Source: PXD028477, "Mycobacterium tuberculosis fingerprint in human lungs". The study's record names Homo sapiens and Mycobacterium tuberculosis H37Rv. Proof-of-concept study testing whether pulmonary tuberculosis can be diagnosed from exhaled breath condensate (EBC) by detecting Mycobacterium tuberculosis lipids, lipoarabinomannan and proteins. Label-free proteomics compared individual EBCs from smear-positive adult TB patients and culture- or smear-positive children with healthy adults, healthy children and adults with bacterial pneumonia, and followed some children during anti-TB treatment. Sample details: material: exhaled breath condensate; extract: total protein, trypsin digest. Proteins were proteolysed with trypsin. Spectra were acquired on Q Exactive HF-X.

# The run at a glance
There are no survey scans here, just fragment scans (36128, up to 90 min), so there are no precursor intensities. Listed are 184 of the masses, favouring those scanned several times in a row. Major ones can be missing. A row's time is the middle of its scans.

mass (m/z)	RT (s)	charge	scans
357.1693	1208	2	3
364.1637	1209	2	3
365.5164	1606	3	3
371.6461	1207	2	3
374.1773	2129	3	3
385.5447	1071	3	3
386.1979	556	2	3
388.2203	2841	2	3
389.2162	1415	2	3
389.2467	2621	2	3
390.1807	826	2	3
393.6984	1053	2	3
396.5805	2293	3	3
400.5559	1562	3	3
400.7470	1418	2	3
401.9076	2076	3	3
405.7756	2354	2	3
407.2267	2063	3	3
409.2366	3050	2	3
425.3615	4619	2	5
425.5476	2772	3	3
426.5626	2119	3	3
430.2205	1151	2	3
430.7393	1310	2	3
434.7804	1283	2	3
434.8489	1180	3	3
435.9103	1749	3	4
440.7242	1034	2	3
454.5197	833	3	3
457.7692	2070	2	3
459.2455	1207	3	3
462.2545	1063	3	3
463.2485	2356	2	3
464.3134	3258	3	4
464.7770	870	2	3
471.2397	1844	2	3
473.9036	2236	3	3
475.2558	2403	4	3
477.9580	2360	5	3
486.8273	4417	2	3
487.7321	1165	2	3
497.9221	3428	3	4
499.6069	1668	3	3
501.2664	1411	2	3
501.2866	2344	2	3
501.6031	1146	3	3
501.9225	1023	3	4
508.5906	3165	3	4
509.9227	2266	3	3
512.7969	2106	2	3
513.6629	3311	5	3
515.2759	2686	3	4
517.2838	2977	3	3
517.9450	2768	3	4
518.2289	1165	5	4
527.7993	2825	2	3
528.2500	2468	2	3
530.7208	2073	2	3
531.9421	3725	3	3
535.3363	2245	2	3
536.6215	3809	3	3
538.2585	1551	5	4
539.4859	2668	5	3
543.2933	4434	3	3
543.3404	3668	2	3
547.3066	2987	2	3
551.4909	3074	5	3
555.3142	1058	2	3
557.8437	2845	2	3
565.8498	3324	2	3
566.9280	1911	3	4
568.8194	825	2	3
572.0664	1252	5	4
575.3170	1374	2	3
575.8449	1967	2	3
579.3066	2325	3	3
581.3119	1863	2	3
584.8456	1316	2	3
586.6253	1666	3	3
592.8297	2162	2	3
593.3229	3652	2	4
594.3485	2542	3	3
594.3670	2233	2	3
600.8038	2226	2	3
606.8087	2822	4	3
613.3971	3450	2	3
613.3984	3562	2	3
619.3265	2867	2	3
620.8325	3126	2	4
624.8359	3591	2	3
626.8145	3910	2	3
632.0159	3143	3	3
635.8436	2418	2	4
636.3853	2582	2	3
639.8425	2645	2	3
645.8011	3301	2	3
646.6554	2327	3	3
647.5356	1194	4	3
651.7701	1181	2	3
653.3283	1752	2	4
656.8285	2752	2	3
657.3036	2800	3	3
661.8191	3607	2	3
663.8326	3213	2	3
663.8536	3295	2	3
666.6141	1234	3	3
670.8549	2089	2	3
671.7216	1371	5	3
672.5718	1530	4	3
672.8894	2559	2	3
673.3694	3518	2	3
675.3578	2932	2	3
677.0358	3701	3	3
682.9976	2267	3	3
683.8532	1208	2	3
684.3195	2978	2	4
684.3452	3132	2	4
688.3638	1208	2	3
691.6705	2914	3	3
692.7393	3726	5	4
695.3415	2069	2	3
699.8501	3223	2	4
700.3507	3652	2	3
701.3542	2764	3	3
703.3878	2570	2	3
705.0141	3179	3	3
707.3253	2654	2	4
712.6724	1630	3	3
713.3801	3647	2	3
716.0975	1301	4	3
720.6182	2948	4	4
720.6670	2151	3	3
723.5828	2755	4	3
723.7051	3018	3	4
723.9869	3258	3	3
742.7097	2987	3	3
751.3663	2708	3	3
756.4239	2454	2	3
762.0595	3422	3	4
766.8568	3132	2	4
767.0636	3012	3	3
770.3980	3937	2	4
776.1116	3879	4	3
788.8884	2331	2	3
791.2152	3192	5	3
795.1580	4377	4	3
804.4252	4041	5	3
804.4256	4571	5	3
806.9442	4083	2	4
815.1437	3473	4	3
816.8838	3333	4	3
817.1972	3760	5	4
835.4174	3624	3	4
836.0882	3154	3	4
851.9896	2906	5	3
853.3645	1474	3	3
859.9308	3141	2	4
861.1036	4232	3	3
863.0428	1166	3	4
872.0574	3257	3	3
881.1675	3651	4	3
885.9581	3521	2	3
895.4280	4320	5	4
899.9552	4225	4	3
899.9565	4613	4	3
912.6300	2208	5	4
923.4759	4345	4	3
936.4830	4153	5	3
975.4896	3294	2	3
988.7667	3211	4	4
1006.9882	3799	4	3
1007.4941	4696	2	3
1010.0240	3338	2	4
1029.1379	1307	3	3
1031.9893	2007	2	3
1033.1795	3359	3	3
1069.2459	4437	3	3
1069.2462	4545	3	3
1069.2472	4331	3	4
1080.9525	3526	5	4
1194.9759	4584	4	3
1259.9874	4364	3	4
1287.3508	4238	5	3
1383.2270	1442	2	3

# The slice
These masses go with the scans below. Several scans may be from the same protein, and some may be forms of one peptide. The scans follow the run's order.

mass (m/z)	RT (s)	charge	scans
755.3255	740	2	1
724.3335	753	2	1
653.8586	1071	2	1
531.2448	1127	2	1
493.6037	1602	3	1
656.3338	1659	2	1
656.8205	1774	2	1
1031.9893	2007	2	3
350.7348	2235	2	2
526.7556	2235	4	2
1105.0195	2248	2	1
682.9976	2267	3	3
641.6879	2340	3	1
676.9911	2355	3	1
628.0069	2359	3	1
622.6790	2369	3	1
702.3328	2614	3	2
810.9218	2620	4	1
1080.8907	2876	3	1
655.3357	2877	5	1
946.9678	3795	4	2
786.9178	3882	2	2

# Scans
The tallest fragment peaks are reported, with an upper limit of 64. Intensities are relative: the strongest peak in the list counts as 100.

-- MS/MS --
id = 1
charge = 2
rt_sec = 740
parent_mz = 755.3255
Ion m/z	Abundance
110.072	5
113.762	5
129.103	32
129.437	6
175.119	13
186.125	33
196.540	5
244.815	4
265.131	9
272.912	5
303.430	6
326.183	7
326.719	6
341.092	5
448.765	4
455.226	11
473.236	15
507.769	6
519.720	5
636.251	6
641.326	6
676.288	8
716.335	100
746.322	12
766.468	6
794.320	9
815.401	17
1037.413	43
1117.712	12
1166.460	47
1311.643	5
Ions assigned: 175.12: y1 | 186.13: int. GK | 326.18: b4-H2O | 455.23: b5-H2O | 473.24: b5 | 676.29: y11^2 | 716.34: y6 | 746.32: precursor-H2O^2 | 794.32: b7 | 815.40: y7 | 1037.41: y8 | 1166.46: y9
Peptide candidates:
1. GTGKEC[+119.0041]VPNSNER (0.90)

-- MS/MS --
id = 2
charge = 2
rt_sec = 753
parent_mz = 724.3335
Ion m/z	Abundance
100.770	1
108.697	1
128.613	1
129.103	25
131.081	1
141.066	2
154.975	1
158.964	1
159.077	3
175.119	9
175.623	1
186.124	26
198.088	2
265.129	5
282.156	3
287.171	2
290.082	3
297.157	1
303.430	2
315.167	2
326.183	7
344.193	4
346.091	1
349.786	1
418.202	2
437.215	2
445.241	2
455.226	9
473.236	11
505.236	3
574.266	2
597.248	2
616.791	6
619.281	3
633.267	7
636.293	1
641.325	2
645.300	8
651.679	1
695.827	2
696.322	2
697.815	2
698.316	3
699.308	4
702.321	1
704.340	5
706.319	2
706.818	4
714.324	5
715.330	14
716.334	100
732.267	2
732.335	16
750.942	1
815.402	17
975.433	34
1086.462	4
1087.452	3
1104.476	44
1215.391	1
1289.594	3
Relative to scan 1, the neutral mass is about 61.98 Da lighter. The peaks in common include that scan's b5, y1, y6 and y7. Moved by the same mass, divided by the ion's charge: scan 1's b7 to 732.34, y8 to 975.43, y9 to 1104.48, y11^2 to 645.30.
Ions assigned: 131.08: a2 | 141.07: b2-H2O | 159.08: b2 | 175.12: y1 | 186.12: int. GK | 198.09: b3-H2O | 287.17: int. TGK | 290.08: int. EC[+57.0215] | 297.16: int. GKE-H2O | 315.17: int. GKE | 326.18: b4-H2O | 344.19: b4 | 418.20: y3 | 445.24: a5 | 455.23: b5-H2O | 473.24: b5 | 505.24: y4 | 616.79: y10^2 | 619.28: y5 | 633.27: b6 | 636.29: y11-H2O^2 | 645.30: y11^2 | 695.83: y12^2 | 698.32: y6-H2O | 699.31: y6-NH3 | 704.34: a7 | 714.32: b7-H2O | 715.33: precursor-H2O^2 | 716.33: y6 | 732.34: b7 | 815.40: y7 | 975.43: y8 | 1086.46: y9-H2O | 1087.45: y9-NH3 | 1104.48: y9 | 1289.59: y11
Peptide candidates:
1. GTGKEC[+57.0215]VPNSNER (0.99)

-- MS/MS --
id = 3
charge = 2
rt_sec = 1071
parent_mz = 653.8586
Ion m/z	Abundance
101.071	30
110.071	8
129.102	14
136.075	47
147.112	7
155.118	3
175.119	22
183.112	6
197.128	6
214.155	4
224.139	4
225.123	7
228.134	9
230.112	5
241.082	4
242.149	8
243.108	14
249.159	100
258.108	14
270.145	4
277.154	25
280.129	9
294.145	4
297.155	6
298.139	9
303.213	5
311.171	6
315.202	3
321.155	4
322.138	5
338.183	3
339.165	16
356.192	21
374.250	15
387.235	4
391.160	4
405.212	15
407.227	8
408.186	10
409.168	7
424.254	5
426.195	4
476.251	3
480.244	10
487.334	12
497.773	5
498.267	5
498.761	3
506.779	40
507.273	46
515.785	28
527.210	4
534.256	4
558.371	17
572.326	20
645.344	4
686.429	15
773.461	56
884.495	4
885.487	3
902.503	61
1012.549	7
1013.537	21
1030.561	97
Ions assigned: 101.07: immonium Q | 136.08: immonium Y | 175.12: y1 | 214.16: int. IQ-CO | 230.11: int. QE-CO | 242.15: int. IQ | 249.16: a2 | 258.11: int. QE | 277.15: b2 | 303.21: y2 | 374.25: y3 | 387.24: y7^2 | 405.21: b3 | 487.33: y4 | 506.78: y9-H2O^2 | 507.27: y9-NH3^2 | 515.79: y9^2 | 534.26: b4 | 558.37: y5 | 572.33: y10^2 | 645.34: precursor-NH3^2 | 686.43: y6 | 773.46: y7 | 884.50: y8-H2O | 902.50: y8 | 1012.55: y9-H2O | 1013.54: y9-NH3 | 1030.56: y9
Peptide candidates:
1. YIQESQALAKR (0.99)

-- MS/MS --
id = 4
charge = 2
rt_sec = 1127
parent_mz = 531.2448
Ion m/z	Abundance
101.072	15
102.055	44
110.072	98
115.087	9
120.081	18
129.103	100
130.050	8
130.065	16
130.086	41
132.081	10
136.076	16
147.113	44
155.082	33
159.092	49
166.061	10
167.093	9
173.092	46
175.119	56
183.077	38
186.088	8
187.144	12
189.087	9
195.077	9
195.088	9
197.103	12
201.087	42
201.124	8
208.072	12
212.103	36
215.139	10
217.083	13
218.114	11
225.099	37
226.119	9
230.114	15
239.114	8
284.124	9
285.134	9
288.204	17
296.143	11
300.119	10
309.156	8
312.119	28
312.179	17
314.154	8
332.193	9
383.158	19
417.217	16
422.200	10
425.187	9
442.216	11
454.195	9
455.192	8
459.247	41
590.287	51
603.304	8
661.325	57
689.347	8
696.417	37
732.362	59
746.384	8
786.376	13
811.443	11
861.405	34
Ions assigned: 102.06: a1 | 110.07: immonium H | 120.08: immonium F | 173.09: a2 | 175.12: y1 | 183.08: b2-H2O | 201.09: b2 | 285.13: int. FH | 312.12: b3-H2O | 312.18: y2 | 383.16: b4-H2O | 422.20: y7-H2O^2 | 442.22: y3-NH3 | 454.20: b5-H2O | 459.25: y3 | 590.29: y4 | 661.33: y5 | 732.36: y6 | 861.41: y7
Peptide candidates:
1. EAEAAMFHR (0.99)

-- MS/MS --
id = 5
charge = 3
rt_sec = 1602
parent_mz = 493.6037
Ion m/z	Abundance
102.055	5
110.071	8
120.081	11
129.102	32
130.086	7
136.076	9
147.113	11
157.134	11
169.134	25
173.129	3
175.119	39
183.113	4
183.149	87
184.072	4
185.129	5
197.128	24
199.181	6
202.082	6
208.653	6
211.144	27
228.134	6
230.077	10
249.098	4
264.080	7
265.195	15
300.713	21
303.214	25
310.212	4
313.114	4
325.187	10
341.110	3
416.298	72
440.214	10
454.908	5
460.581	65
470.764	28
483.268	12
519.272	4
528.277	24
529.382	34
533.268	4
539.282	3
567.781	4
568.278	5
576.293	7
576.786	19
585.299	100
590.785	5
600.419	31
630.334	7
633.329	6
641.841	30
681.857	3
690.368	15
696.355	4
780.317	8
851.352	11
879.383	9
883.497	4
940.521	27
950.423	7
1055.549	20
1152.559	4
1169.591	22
Ions assigned: 102.06: immonium E | 157.13: int. AI-CO | 169.13: a2 | 175.12: y1 | 183.15: int. PI-CO | 185.13: int. AI | 197.13: b2 | 202.08: int. ND-CO | 208.65: y3^2 | 211.14: int. PI | 228.13: int. IN | 230.08: int. ND | 265.20: y4^2 | 300.71: y5^2 | 303.21: y2 | 310.21: b3 | 325.19: int. PIN | 341.11: int. GN[-17.0265]GE | 416.30: y3 | 440.21: int. PIND | 460.58: y13^3 | 470.76: y9^2 | 519.27: y10-H2O^2 | 528.28: y10^2 | 529.38: y4 | 539.28: b5 | 576.29: y11-H2O^2 | 576.79: y11-NH3^2 | 585.30: y11^2 | 600.42: y5 | 633.33: y12-NH3^2 | 641.84: y12^2 | 681.86: y13-NH3^2 | 690.37: y13^2 | 879.38: b9 | 883.50: y8 | 940.52: y9 | 950.42: b10 | 1055.55: y10 | 1152.56: y11-NH3 | 1169.59: y11
Peptide candidates:
1. VPINDGN[-17.0265]GEAILKR (0.70)

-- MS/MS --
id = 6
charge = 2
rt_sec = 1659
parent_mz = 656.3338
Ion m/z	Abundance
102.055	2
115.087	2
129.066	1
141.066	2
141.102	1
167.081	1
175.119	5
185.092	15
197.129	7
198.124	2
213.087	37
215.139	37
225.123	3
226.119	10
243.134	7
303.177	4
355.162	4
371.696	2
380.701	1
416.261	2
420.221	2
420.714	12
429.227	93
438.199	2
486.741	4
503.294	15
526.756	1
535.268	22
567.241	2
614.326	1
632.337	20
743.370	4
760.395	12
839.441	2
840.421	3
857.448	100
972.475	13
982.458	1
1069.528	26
Ions assigned: 102.06: a1 | 175.12: y1 | 185.09: int. PD-CO | 198.12: int. PQ-CO | 213.09: int. PD | 215.14: a2 | 225.12: b2-H2O | 226.12: int. PQ | 243.13: b2 | 303.18: y2 | 355.16: int. PQE | 371.70: y6-H2O^2 | 380.70: y6^2 | 416.26: y3 | 420.22: y7-H2O^2 | 420.71: y7-NH3^2 | 429.23: y7^2 | 438.20: int. PDPQ | 486.74: y8^2 | 503.29: y4 | 526.76: y9-NH3^2 | 535.27: y9^2 | 567.24: int. PDPQE | 614.33: y5-H2O | 632.34: y5 | 743.37: y6-NH3 | 760.40: y6 | 839.44: y7-H2O | 840.42: y7-NH3 | 857.45: y7 | 972.48: y8 | 1069.53: y9
Peptide candidates:
1. ELPDPQESIQR (0.99)

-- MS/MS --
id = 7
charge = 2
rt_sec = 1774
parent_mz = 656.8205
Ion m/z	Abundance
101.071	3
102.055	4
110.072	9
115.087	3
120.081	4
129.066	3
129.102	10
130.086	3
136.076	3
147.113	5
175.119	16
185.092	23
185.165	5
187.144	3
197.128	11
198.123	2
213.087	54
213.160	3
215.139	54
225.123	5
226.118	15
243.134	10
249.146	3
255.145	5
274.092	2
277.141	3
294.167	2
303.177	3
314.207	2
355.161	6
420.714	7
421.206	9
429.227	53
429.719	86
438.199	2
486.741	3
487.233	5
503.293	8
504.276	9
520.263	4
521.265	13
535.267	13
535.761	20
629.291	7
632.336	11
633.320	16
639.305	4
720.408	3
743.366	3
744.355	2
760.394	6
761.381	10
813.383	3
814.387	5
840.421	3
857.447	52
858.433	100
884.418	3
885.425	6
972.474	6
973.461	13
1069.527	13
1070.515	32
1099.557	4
Ions assigned: 101.07: immonium Q | 102.06: a1 | 175.12: y1 | 185.09: int. PD-CO | 213.09: int. PD | 215.14: a2 | 225.12: b2-H2O | 243.13: b2 | 303.18: y2 | 420.71: y7-H2O^2 | 421.21: y7-NH3^2 | 429.72: y7^2 | 487.23: y8^2 | 503.29: y4 | 535.76: y9^2 | 632.34: y5 | 743.37: y6-H2O | 744.36: y6-NH3 | 761.38: y6 | 840.42: y7-H2O | 858.43: y7 | 973.46: y8 | 1070.52: y9
Peptide candidates:
1. ELPDPQ[+0.9840]ESIQR (0.50)
2. ELPDPQESIQ[+0.9840]R (0.30)

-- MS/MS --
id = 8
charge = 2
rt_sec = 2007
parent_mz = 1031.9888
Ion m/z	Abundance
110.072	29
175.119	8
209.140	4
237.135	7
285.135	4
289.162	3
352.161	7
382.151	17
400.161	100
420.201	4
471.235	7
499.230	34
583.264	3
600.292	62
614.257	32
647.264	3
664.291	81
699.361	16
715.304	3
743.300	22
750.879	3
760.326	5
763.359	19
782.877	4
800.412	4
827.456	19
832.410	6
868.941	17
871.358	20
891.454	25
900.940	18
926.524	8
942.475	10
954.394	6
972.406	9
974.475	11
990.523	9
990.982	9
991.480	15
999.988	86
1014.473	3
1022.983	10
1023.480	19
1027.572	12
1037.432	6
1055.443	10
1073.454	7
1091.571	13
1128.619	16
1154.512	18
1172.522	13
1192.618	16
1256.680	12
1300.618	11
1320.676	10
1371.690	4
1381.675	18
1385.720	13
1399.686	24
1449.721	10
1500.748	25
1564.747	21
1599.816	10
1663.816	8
Ions assigned: 110.07: immonium H | 175.12: y1 | 209.14: int. HV-CO | 237.14: int. HV | 285.14: int. FH | 289.16: y2 | 352.16: int. HVD | 382.15: b3-H2O | 400.16: b3 | 420.20: y3 | 471.24: a4 | 499.23: b4 | 600.29: y5-CH4SO | 614.26: b5 | 647.26: y5-NH3 | 664.29: y5 | 699.36: y6-CH4SO | 715.30: a6 | 743.30: b6 | 750.88: y13-CH4SO^2 | 763.36: y6 | 782.88: y13^2 | 800.41: y14-CH4SO^2 | 827.46: y7-CH4SO | 832.41: y14^2 | 868.94: y15-CH4SO^2 | 871.36: b7 | 891.45: y7 | 900.94: y15^2 | 926.52: y8-CH4SO | 942.48: y16-CH4SO^2 | 954.39: b8-H2O | 972.41: b8 | 974.48: y16^2 | 990.52: y8 | 999.99: precursor-CH4SO^2 | 1022.98: precursor-H2O^2 | 1023.48: precursor-NH3^2 | 1027.57: y9-CH4SO | 1055.44: b9-H2O | 1073.45: b9 | 1091.57: y9 | 1128.62: y10-CH4SO | 1154.51: b10-H2O | 1172.52: b10 | 1192.62: y10 | 1256.68: y11-CH4SO | 1300.62: b11 | 1320.68: y11 | 1371.69: a12 | 1381.68: b12-H2O | 1385.72: y12-CH4SO | 1399.69: b12 | 1449.72: y12 | 1500.75: y13-CH4SO | 1564.75: y13 | 1599.82: y14-CH4SO | 1663.82: y14
Peptide candidates:
1. DFHVDEQTTVKVPM[+15.9949]MNR (0.85)
2. DFHVDEQTTVKVPMM[+15.9949]NR (0.15)

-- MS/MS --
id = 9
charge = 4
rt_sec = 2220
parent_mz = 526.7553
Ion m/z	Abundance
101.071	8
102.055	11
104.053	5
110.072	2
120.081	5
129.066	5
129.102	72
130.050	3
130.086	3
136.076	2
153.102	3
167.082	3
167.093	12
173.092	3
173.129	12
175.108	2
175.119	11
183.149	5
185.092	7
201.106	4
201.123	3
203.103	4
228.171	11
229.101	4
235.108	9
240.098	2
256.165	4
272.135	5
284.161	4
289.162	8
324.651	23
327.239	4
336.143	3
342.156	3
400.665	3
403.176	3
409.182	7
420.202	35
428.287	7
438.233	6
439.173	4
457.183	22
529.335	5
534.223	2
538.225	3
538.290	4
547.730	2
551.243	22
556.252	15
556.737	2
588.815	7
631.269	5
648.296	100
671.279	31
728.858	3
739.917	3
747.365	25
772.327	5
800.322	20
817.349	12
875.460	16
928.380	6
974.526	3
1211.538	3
Against scan 8, this peptide measures about 41.03 Da heavier. Shared peaks include scan 8's y1, y2 and y3.
Ions assigned: 101.07: immonium Q | 102.06: immonium E | 104.05: immonium M | 110.07: immonium H | 120.08: immonium F | 173.13: int. TV-CO | 175.11: int. TT-CO | 175.12: y1 | 185.09: int. TT-H2O | 201.11: int. PM-CO | 201.12: int. TV | 203.10: int. TT | 228.17: int. VK | 229.10: int. PM | 235.11: a2 | 272.14: y2-NH3 | 289.16: y2 | 324.65: y5^2 | 327.24: int. VKV | 336.14: b5^2 | 342.16: int. FH[+57.0215] | 400.67: b6^2 | 403.18: y3-NH3 | 409.18: int. H[+57.0215]VD | 420.20: y3 | 428.29: int. TVKV | 438.23: y7^2 | 439.17: b3-H2O | 457.18: b3 | 538.23: int. H[+57.0215]VDE | 538.29: y9^2 | 551.24: y4 | 556.25: b4 | 556.74: b9-H2O^2 | 588.82: y10^2 | 631.27: y5-NH3 | 648.30: y5 | 671.28: b5 | 728.86: b12^2 | 747.37: y6 | 772.33: a6 | 800.32: b6 | 875.46: y7 | 928.38: b7 | 974.53: y8 | 1211.54: b10-H2O
Peptide candidates:
1. DFH[+57.0215]VDEQTTVKVPMMNR (0.70)
2. D[+57.0215]FHVDEQTTVKVPMMNR (0.05)

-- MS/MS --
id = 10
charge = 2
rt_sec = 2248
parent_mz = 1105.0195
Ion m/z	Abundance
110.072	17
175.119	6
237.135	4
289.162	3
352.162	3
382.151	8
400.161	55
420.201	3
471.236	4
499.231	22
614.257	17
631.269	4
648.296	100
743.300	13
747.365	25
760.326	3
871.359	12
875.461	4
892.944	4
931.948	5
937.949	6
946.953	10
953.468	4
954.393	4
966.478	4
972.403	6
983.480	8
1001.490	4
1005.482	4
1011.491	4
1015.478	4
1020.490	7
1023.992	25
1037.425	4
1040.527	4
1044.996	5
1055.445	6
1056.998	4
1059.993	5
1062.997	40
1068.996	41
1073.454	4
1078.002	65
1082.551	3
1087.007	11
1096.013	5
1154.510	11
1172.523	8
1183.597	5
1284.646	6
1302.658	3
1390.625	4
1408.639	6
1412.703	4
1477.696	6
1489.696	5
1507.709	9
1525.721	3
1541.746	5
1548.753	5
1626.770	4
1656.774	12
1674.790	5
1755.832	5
Against scan 8, this peptide measures about 146.06 Da heavier. Shared peaks include scan 8's b6, b7, b8, b9, b10, y1, y2 and y3.
Ions assigned: 110.07: immonium H | 175.12: y1 | 237.14: int. HV | 289.16: y2 | 352.16: int. HVD | 382.15: b3-H2O | 400.16: b3 | 420.20: y3 | 471.24: a4 | 499.23: b4 | 614.26: b5 | 631.27: y5-NH3 | 648.30: y5 | 743.30: b6 | 747.37: y6 | 871.36: b7 | 954.39: b8-H2O | 972.40: b8 | 1020.49: y7-NH3 | 1055.45: b9-H2O | 1073.45: b9 | 1096.01: precursor-H2O^2 | 1154.51: b10-H2O | 1172.52: b10
Peptide candidates:
1. DFHVDEQTTVK[+162.0528]VPMMNR (0.90)

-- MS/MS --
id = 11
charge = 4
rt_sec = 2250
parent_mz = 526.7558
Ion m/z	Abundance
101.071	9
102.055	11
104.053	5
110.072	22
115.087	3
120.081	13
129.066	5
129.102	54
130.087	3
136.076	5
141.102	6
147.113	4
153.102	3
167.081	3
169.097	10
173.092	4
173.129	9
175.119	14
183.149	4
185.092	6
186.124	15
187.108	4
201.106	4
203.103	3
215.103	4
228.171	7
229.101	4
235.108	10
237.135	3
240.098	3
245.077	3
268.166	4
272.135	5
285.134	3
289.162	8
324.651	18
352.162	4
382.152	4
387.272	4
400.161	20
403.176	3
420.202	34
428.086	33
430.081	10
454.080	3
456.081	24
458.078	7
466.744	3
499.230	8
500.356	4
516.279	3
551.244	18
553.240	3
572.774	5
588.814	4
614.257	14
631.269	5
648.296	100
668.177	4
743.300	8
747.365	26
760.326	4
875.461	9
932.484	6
Compared with scan 8, the neutral mass is about 41.03 Da heavier. Recurring here: scan 8's b3, b4, b5, b6, y1, y2 and y3. Shifted by that mass: scan 8's y7 to 932.48.
Ions assigned: 101.07: immonium Q | 102.06: immonium E | 104.05: immonium M | 110.07: immonium H | 120.08: immonium F | 175.12: y1 | 185.09: int. TT-H2O | 187.11: int. VD-CO | 201.11: int. PM-CO | 203.10: int. TT | 215.10: int. VD | 229.10: int. PM | 235.11: a2 | 237.14: int. HV | 245.08: int. DE | 272.14: y2-NH3 | 285.13: int. FH | 289.16: y2 | 324.65: y5^2 | 352.16: int. HVD | 382.15: b3-H2O | 400.16: b3 | 403.18: y3-NH3 | 420.20: y3 | 466.74: y7^2 | 499.23: b4 | 516.28: y8^2 | 551.24: y4 | 614.26: b5 | 631.27: y5-NH3 | 648.30: y5 | 743.30: b6 | 747.37: y6 | 932.48: y7
Peptide candidates:
1. DFHVDEQTTVK[+57.0215]VPMMNR (0.90)

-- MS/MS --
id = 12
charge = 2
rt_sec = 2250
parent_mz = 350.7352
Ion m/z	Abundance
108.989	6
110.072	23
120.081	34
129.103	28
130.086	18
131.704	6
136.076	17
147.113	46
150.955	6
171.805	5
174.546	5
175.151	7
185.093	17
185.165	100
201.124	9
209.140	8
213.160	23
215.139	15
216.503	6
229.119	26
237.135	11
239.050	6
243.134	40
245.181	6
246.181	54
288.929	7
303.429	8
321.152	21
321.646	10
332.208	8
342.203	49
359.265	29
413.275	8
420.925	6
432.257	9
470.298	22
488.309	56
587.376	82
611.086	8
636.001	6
Ions assigned: -
Peptide candidates: unidentified

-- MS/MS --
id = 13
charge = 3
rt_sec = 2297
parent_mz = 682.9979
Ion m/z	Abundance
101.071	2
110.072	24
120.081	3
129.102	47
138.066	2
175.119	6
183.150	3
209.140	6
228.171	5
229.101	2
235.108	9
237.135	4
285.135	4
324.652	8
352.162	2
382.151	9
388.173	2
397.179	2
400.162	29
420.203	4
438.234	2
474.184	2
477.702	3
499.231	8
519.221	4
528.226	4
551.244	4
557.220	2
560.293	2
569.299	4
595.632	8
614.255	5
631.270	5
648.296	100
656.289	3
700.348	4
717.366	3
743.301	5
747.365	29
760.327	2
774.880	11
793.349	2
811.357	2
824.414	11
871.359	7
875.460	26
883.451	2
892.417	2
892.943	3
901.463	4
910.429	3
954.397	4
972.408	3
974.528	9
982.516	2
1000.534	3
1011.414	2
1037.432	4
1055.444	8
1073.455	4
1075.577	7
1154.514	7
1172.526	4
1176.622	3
Relative to scan 11, this peptide measures about 57.02 Da lighter. Shared peaks include that scan's b5, b6, y1, y3, y4, y5, y5^2 and y6. Shifted by that mass, divided by the ion's charge: that scan's y7 to 875.46, y7^2 to 438.23.
Ions assigned: 101.07: immonium Q | 110.07: immonium H | 120.08: immonium F | 175.12: y1 | 209.14: int. HV-CO | 228.17: int. VK | 229.10: int. PM | 235.11: a2 | 237.14: int. HV | 285.14: int. FH | 324.65: y5^2 | 352.16: int. HVD | 382.15: b3-H2O | 400.16: b3 | 420.20: y3 | 438.23: y7^2 | 474.18: int. DEQT | 477.70: b8-H2O^2 | 499.23: b4 | 528.23: b9-H2O^2 | 551.24: y4 | 595.63: y15^3 | 614.26: b5 | 631.27: y5-NH3 | 648.30: y5 | 700.35: b12^2 | 717.37: y12^2 | 743.30: b6 | 747.37: y6 | 774.88: y13^2 | 824.41: y14^2 | 871.36: b7 | 875.46: y7 | 892.94: y15^2 | 954.40: b8-H2O | 972.41: b8 | 974.53: y8 | 1055.44: b9-H2O | 1073.46: b9 | 1075.58: y9 | 1154.51: b10-H2O | 1172.53: b10 | 1176.62: y10
Peptide candidates:
1. DFHVDEQTTVKVPMMNR (0.99)

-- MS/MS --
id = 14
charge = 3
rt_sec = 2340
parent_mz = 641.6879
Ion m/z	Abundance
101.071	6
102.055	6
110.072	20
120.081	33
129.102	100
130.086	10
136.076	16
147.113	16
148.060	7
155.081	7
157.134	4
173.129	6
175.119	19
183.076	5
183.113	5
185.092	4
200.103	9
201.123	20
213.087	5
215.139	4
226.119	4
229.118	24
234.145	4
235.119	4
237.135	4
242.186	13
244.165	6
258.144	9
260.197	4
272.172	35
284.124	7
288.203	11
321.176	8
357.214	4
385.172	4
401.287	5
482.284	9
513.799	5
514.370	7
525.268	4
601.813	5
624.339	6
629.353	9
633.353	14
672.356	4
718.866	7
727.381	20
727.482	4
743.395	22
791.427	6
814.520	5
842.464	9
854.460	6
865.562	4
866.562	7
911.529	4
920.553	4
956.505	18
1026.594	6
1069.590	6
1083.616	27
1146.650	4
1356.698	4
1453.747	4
Ions assigned: 102.06: immonium E | 110.07: immonium H | 120.08: immonium F | 175.12: y1 | 201.12: a2 | 229.12: b2 | 284.12: int. PGE | 288.20: y2 | 385.17: int. PGET | 482.28: y3 | 629.35: y4 | 718.87: y12-NH3^2 | 727.38: y12^2 | 743.40: y5 | 791.43: y13^2 | 842.46: y6 | 854.46: b8 | 956.51: y7 | 1069.59: y8 | 1356.70: y11 | 1453.75: y12
Peptide candidates:
1. VELKPGETLNVNFH[+57.0215]LR (0.90)

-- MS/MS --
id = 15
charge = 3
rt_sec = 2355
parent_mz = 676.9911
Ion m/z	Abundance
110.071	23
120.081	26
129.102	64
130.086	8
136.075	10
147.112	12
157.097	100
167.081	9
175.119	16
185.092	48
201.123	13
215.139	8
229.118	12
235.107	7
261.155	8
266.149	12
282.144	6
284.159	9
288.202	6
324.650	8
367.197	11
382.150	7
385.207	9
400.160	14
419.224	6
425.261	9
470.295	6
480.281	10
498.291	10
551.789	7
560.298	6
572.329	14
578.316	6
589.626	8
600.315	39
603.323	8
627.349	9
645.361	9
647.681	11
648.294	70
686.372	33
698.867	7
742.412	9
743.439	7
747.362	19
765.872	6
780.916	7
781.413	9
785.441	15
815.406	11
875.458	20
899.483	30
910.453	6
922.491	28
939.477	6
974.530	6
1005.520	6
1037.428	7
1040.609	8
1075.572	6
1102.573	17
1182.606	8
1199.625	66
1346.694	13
Ions assigned: 110.07: immonium H | 120.08: immonium F | 175.12: y1 | 235.11: a2 | 324.65: y5^2 | 382.15: b3-H2O | 400.16: b3 | 589.63: y15^3 | 648.29: y5 | 747.36: y6 | 765.87: y13^2 | 815.41: y14^2 | 875.46: y7 | 974.53: y8 | 1037.43: b9-H2O | 1075.57: y9
Peptide candidates:
1. DFHVD[-18.0106]EQTTVKVPMMNR (0.35)
2. DFHVDEQT[-18.0106]TVKVPMMNR (0.30)
3. DFHVDE[-18.0106]QTTVKVPMMNR (0.20)

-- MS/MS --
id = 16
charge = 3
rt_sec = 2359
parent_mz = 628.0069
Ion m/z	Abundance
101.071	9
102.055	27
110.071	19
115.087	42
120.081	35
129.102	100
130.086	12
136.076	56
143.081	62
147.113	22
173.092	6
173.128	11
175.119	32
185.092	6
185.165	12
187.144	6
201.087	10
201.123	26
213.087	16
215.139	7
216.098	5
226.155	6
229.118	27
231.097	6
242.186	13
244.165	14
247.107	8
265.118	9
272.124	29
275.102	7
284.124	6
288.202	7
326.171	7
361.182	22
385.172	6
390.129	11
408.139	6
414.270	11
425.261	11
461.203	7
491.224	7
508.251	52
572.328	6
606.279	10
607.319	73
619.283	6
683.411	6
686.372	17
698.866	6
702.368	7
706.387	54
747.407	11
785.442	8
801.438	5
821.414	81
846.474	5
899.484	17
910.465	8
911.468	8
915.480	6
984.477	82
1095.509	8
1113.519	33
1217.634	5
Ions assigned: 102.06: immonium E | 110.07: immonium H | 120.08: immonium F | 175.12: y1 | 201.12: a2 | 229.12: b2 | 288.20: y2 | 425.26: y3 | 572.33: y4 | 686.37: y5 | 785.44: y6 | 899.48: y7
Peptide candidates:
1. VELKP[+15.9949]GETLNVNFHLR (0.45)

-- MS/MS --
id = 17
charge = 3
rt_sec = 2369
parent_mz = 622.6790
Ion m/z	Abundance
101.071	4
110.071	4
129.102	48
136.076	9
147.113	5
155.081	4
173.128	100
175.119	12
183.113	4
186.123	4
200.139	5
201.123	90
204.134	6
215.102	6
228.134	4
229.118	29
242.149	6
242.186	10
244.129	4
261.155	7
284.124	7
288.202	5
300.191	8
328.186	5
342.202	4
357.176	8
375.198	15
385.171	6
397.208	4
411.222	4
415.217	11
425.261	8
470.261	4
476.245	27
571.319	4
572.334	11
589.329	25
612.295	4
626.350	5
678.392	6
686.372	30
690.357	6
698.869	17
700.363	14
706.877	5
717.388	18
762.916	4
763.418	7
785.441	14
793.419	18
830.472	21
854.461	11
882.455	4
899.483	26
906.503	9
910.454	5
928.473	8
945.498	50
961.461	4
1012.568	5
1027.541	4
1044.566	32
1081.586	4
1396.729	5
Relative to scan 14, this peptide measures about 57.03 Da lighter. Shared peaks include scan 14's b2, b8, y1 and y2. Shifted by that mass: scan 14's y3 to 425.26, y4 to 572.33, y5 to 686.37, y6 to 785.44, y7 to 899.48.
Ions assigned: 110.07: immonium H | 175.12: y1 | 201.12: a2 | 229.12: b2 | 284.12: int. PGE | 288.20: y2 | 342.20: b3 | 385.17: int. PGET | 425.26: y3 | 572.33: y4 | 612.30: int. PGETLN | 686.37: y5 | 690.36: y12-NH3^2 | 698.87: y12^2 | 762.92: y13^2 | 763.42: y13^2 iso1 | 785.44: y6 | 854.46: b8 | 882.46: y7-NH3 | 899.48: y7 | 1012.57: y8 | 1081.59: b10 | 1396.73: y12
Peptide candidates:
1. VELKPGETLNVNFHLR (0.99)
Further peaks fit a co-eluting peptide: SLVDLQLTNNK/2 at m/z 622.85, with 147.11: y1 | 261.16: y2 | 300.19: b3 | 375.20: y3 | 415.22: b4 | 476.25: y4 | 589.33: y5 | 717.39: y6 | 830.47: y7 | 945.50: y8 | 1044.57: y9

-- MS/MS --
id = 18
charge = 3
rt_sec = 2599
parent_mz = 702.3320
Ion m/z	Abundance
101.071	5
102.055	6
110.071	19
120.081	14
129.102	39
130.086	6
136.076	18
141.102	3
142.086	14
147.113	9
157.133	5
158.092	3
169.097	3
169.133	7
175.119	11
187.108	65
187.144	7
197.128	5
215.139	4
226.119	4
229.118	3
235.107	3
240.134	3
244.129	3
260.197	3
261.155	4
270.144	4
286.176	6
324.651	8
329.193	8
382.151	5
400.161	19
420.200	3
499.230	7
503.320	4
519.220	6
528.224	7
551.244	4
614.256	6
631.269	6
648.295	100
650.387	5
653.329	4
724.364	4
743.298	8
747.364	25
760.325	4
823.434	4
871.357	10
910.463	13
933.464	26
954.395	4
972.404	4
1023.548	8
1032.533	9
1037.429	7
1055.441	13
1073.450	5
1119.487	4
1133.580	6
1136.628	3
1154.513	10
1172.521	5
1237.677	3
Compared with scan 11, the neutral mass is about 0.98 Da heavier. The peaks in common include that scan's b5, b6, y1, y3, y4, y5, y5^2 and y6. Shifted by that mass: scan 11's y7 to 933.46.
Ions assigned: 101.07: immonium Q | 102.06: immonium E | 110.07: immonium H | 120.08: immonium F | 158.09: y1-NH3 | 169.13: int. VP-CO | 175.12: y1 | 197.13: int. VP | 235.11: a2 | 286.18: int. VK[+58.0055] | 324.65: y5^2 | 382.15: b3-H2O | 400.16: b3 | 420.20: y3 | 499.23: b4 | 528.22: b9-H2O^2 | 551.24: y4 | 614.26: b5 | 631.27: y5-NH3 | 648.30: y5 | 743.30: b6 | 747.36: y6 | 871.36: b7 | 933.46: y7 | 954.40: b8-H2O | 972.40: b8 | 1032.53: y8 | 1055.44: b9-H2O | 1073.45: b9 | 1133.58: y9 | 1154.51: b10-H2O | 1172.52: b10
Peptide candidates:
1. DFHVDEQTTVK[+58.0055]VPMMNR (0.75)

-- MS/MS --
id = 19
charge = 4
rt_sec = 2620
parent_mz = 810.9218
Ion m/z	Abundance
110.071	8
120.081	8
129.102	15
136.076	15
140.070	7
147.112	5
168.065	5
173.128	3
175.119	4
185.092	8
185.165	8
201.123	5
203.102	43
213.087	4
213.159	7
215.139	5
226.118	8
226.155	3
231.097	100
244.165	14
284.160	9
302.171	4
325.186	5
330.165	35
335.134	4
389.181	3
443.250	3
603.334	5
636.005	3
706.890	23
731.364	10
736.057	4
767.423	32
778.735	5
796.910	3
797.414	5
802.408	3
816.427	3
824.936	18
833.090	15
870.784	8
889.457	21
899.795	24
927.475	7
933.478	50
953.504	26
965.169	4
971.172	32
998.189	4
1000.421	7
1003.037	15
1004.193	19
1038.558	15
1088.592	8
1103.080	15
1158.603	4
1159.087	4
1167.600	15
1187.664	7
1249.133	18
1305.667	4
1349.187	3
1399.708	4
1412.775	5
Ions assigned: 110.07: immonium H | 136.08: immonium Y | 173.13: int. SL-CO | 175.12: y1 | 185.17: int. VL-CO | 201.12: int. SL | 203.10: a2 | 213.09: b2-H2O | 213.16: int. VL | 215.14: int. LT | 226.12: int. PQ | 226.16: int. KP | 231.10: b2 | 302.17: a3 | 330.17: b3 | 443.25: b4 | 603.33: y9^2 | 636.01: y15^3 | 767.42: y12^2 | 778.74: y19^3 | 796.91: b14^2 | 797.41: b14^2 iso1 | 816.43: y13-NH3^2 | 824.94: y13^2 | 833.09: y20^3 | 870.78: y21^3 | 889.46: y14^2 | 899.80: y22^3 | 933.48: y23^3 | 953.50: y15^2 | 971.17: y24^3 | 1003.04: y16^2 | 1004.19: y25^3 | 1038.56: y17^2 | 1103.08: y18^2 | 1158.60: y19-H2O^2 | 1159.09: y19-NH3^2 | 1167.60: y19^2 | 1249.13: y20^2 | 1305.67: y21^2 | 1349.19: y22^2 | 1399.71: y23^2
Peptide candidates:
1. TEVLTSLYEEAVKEDNTIHWTRPQKPR (0.99)

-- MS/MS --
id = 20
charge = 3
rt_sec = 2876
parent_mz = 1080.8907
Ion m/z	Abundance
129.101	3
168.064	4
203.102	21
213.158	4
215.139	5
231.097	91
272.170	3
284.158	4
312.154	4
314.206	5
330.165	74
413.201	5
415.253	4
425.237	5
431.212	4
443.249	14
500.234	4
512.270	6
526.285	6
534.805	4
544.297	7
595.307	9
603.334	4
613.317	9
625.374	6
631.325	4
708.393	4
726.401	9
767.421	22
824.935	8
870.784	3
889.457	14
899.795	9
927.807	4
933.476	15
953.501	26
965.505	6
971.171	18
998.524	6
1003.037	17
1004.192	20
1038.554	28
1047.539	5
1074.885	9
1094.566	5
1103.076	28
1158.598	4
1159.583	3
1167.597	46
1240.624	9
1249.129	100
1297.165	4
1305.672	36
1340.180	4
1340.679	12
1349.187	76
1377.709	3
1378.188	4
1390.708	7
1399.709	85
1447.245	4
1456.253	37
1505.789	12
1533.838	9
The same neutral mass as scan 19, in a different charge state, but 4 min later. Shared peaks include that scan's y18^2, y19^2, y20^2, y21^2, y22^2, y23^2, y24^3 and y25^3.
Ions assigned: 203.10: a2 | 213.16: int. VL | 215.14: int. LT | 231.10: b2 | 272.17: y2 | 312.15: b3-H2O | 314.21: int. VLT | 330.17: b3 | 415.25: a4 | 425.24: b4-H2O | 443.25: b4 | 526.29: b5-H2O | 534.81: y8^2 | 544.30: b5 | 603.33: y9^2 | 613.32: b6-H2O | 625.37: y5 | 631.33: b6 | 726.40: b7-H2O | 767.42: y12^2 | 824.94: y13^2 | 889.46: y14^2 | 953.50: y15^2 | 971.17: y24^3 | 1003.04: y16^2 | 1004.19: y25^3 | 1038.55: y17^2 | 1074.89: precursor-H2O^3 | 1094.57: y18-NH3^2 | 1103.08: y18^2 | 1158.60: y19-H2O^2 | 1167.60: y19^2 | 1240.62: y20-NH3^2 | 1249.13: y20^2 | 1297.17: y21-NH3^2 | 1305.67: y21^2 | 1340.18: y22-H2O^2 | 1340.68: y22-NH3^2 | 1349.19: y22^2 | 1390.71: y23-H2O^2 | 1399.71: y23^2 | 1447.25: y24-H2O^2 | 1456.25: y24^2 | 1505.79: y25^2 | 1533.84: y12
Peptide candidates:
1. TEVLTSLYEEAVKEDNTIHWTRPQKPR (0.99)

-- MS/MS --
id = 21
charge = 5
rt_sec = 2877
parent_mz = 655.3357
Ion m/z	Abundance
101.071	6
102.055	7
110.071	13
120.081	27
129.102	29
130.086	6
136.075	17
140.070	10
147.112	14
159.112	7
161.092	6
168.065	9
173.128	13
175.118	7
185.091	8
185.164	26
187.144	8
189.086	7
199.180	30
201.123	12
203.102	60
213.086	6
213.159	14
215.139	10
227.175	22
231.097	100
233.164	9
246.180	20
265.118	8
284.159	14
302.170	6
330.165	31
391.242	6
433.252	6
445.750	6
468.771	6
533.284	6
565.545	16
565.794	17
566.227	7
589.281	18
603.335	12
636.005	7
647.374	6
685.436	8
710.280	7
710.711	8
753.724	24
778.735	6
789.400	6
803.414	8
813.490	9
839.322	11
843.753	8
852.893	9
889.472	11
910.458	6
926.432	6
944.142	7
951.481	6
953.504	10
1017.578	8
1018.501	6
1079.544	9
Ions assigned: -
Peptide candidates: unidentified

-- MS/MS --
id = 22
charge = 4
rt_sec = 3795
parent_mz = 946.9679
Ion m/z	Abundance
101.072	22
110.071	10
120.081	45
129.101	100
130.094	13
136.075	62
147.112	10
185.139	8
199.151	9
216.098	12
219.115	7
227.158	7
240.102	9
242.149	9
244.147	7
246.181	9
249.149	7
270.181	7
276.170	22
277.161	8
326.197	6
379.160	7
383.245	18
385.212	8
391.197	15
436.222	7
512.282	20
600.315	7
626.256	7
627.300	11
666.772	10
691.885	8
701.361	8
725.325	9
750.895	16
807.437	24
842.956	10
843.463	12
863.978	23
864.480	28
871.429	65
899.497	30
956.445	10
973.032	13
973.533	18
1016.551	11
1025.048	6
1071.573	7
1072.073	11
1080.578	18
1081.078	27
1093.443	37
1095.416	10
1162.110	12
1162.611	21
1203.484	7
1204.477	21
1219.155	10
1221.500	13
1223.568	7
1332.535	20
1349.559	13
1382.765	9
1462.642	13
Ions assigned: 101.07: immonium Q | 110.07: immonium H | 120.08: immonium F | 129.10: y1-H2O | 136.08: immonium Y | 147.11: y1 | 216.10: int. SQ | 242.15: int. LQ | 246.18: y2 | 270.18: int. GLV | 276.17: b2 | 379.16: int. SQY | 391.20: b3 | 436.22: y7^2 | 512.28: y4 | 626.26: int. PFDEH | 666.77: y10-NH3^2 | 701.36: b12^2 | 725.33: int. PFDEHV | 750.90: b13^2 | 807.44: b14^2 | 863.98: b15^2 | 864.48: b15^2 iso1 | 871.43: y7 | 899.50: b16^2 | 956.45: b8 | 973.03: b17^2 | 973.53: b17^2 iso1 | 1016.55: b18^2 | 1071.57: b19-H2O^2 | 1072.07: b19-NH3^2 | 1080.58: b19^2 | 1081.08: b19^2 iso1 | 1093.44: y8 | 1162.11: b20^2 | 1162.61: b20^2 iso1 | 1203.48: y9-H2O | 1204.48: y9-NH3 | 1221.50: y9 | 1332.54: y10-NH3 | 1349.56: y10 | 1462.64: y11
Peptide candidates:
1. FKDLGEEHFKGLVLIAFSQYLQQC[+119.0041]PFDEHVK (0.90)

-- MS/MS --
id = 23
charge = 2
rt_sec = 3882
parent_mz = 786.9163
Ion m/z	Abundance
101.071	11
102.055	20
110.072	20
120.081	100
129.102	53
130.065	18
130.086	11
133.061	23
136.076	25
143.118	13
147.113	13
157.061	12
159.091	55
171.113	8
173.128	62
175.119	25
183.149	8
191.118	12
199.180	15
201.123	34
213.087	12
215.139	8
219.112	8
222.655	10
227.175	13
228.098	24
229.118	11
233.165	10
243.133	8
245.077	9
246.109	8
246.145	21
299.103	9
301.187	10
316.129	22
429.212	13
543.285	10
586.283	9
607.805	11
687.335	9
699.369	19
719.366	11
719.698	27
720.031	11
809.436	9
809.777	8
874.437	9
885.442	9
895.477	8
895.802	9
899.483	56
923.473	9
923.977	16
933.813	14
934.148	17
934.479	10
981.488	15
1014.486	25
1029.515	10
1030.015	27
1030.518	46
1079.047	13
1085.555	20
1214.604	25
Ions assigned: 102.06: immonium E | 133.06: y1 | 159.09: immonium W | 173.13: a2 | 201.12: b2 | 229.12: y2-NH3 | 246.15: y2 | 429.21: int. IWE | 543.29: b10^2 | 607.81: b11^2 | 687.34: b7 | 899.48: b9 | 1085.56: b10 | 1214.60: b11
Peptide candidates:
1. TVGGKEDVIWELLN (0.99)

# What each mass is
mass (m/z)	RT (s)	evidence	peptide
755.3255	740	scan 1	GTGKEC[+119.0041]VPNSNER
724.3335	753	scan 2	GTGKEC[+57.0215]VPNSNER
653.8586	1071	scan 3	YIQESQALAKR
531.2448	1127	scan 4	EAEAAMFHR
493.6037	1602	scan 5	VPINDGN[-17.0265]GEAILKR (uncertain)
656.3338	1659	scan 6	ELPDPQESIQR
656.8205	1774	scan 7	ELPDPQ[+0.9840]ESIQR (only a guess)
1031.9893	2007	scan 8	DFHVDEQTTVKVPM[+15.9949]MNR (site uncertain)
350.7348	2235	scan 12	unlabelled
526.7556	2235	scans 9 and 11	DFHVDEQTTVK[+57.0215]VPMMNR
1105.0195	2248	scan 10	DFHVDEQTTVK[+162.0528]VPMMNR
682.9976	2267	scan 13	DFHVDEQTTVKVPMMNR
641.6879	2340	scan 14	VELKPGETLNVNFH[+57.0215]LR
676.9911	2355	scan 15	DFHVD[-18.0106]EQTTVKVPMMNR (site uncertain)
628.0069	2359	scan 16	VELKP[+15.9949]GETLNVNFHLR (only a guess)
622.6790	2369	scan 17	VELKPGETLNVNFHLR
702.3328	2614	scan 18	DFHVDEQTTVK[+58.0055]VPMMNR (uncertain)
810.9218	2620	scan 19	TEVLTSLYEEAVKEDNTIHWTRPQKPR
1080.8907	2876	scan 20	TEVLTSLYEEAVKEDNTIHWTRPQKPR
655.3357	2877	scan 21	unlabelled
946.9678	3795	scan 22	FKDLGEEHFKGLVLIAFSQYLQQC[+119.0041]PFDEHVK
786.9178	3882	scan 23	TVGGKEDVIWELLN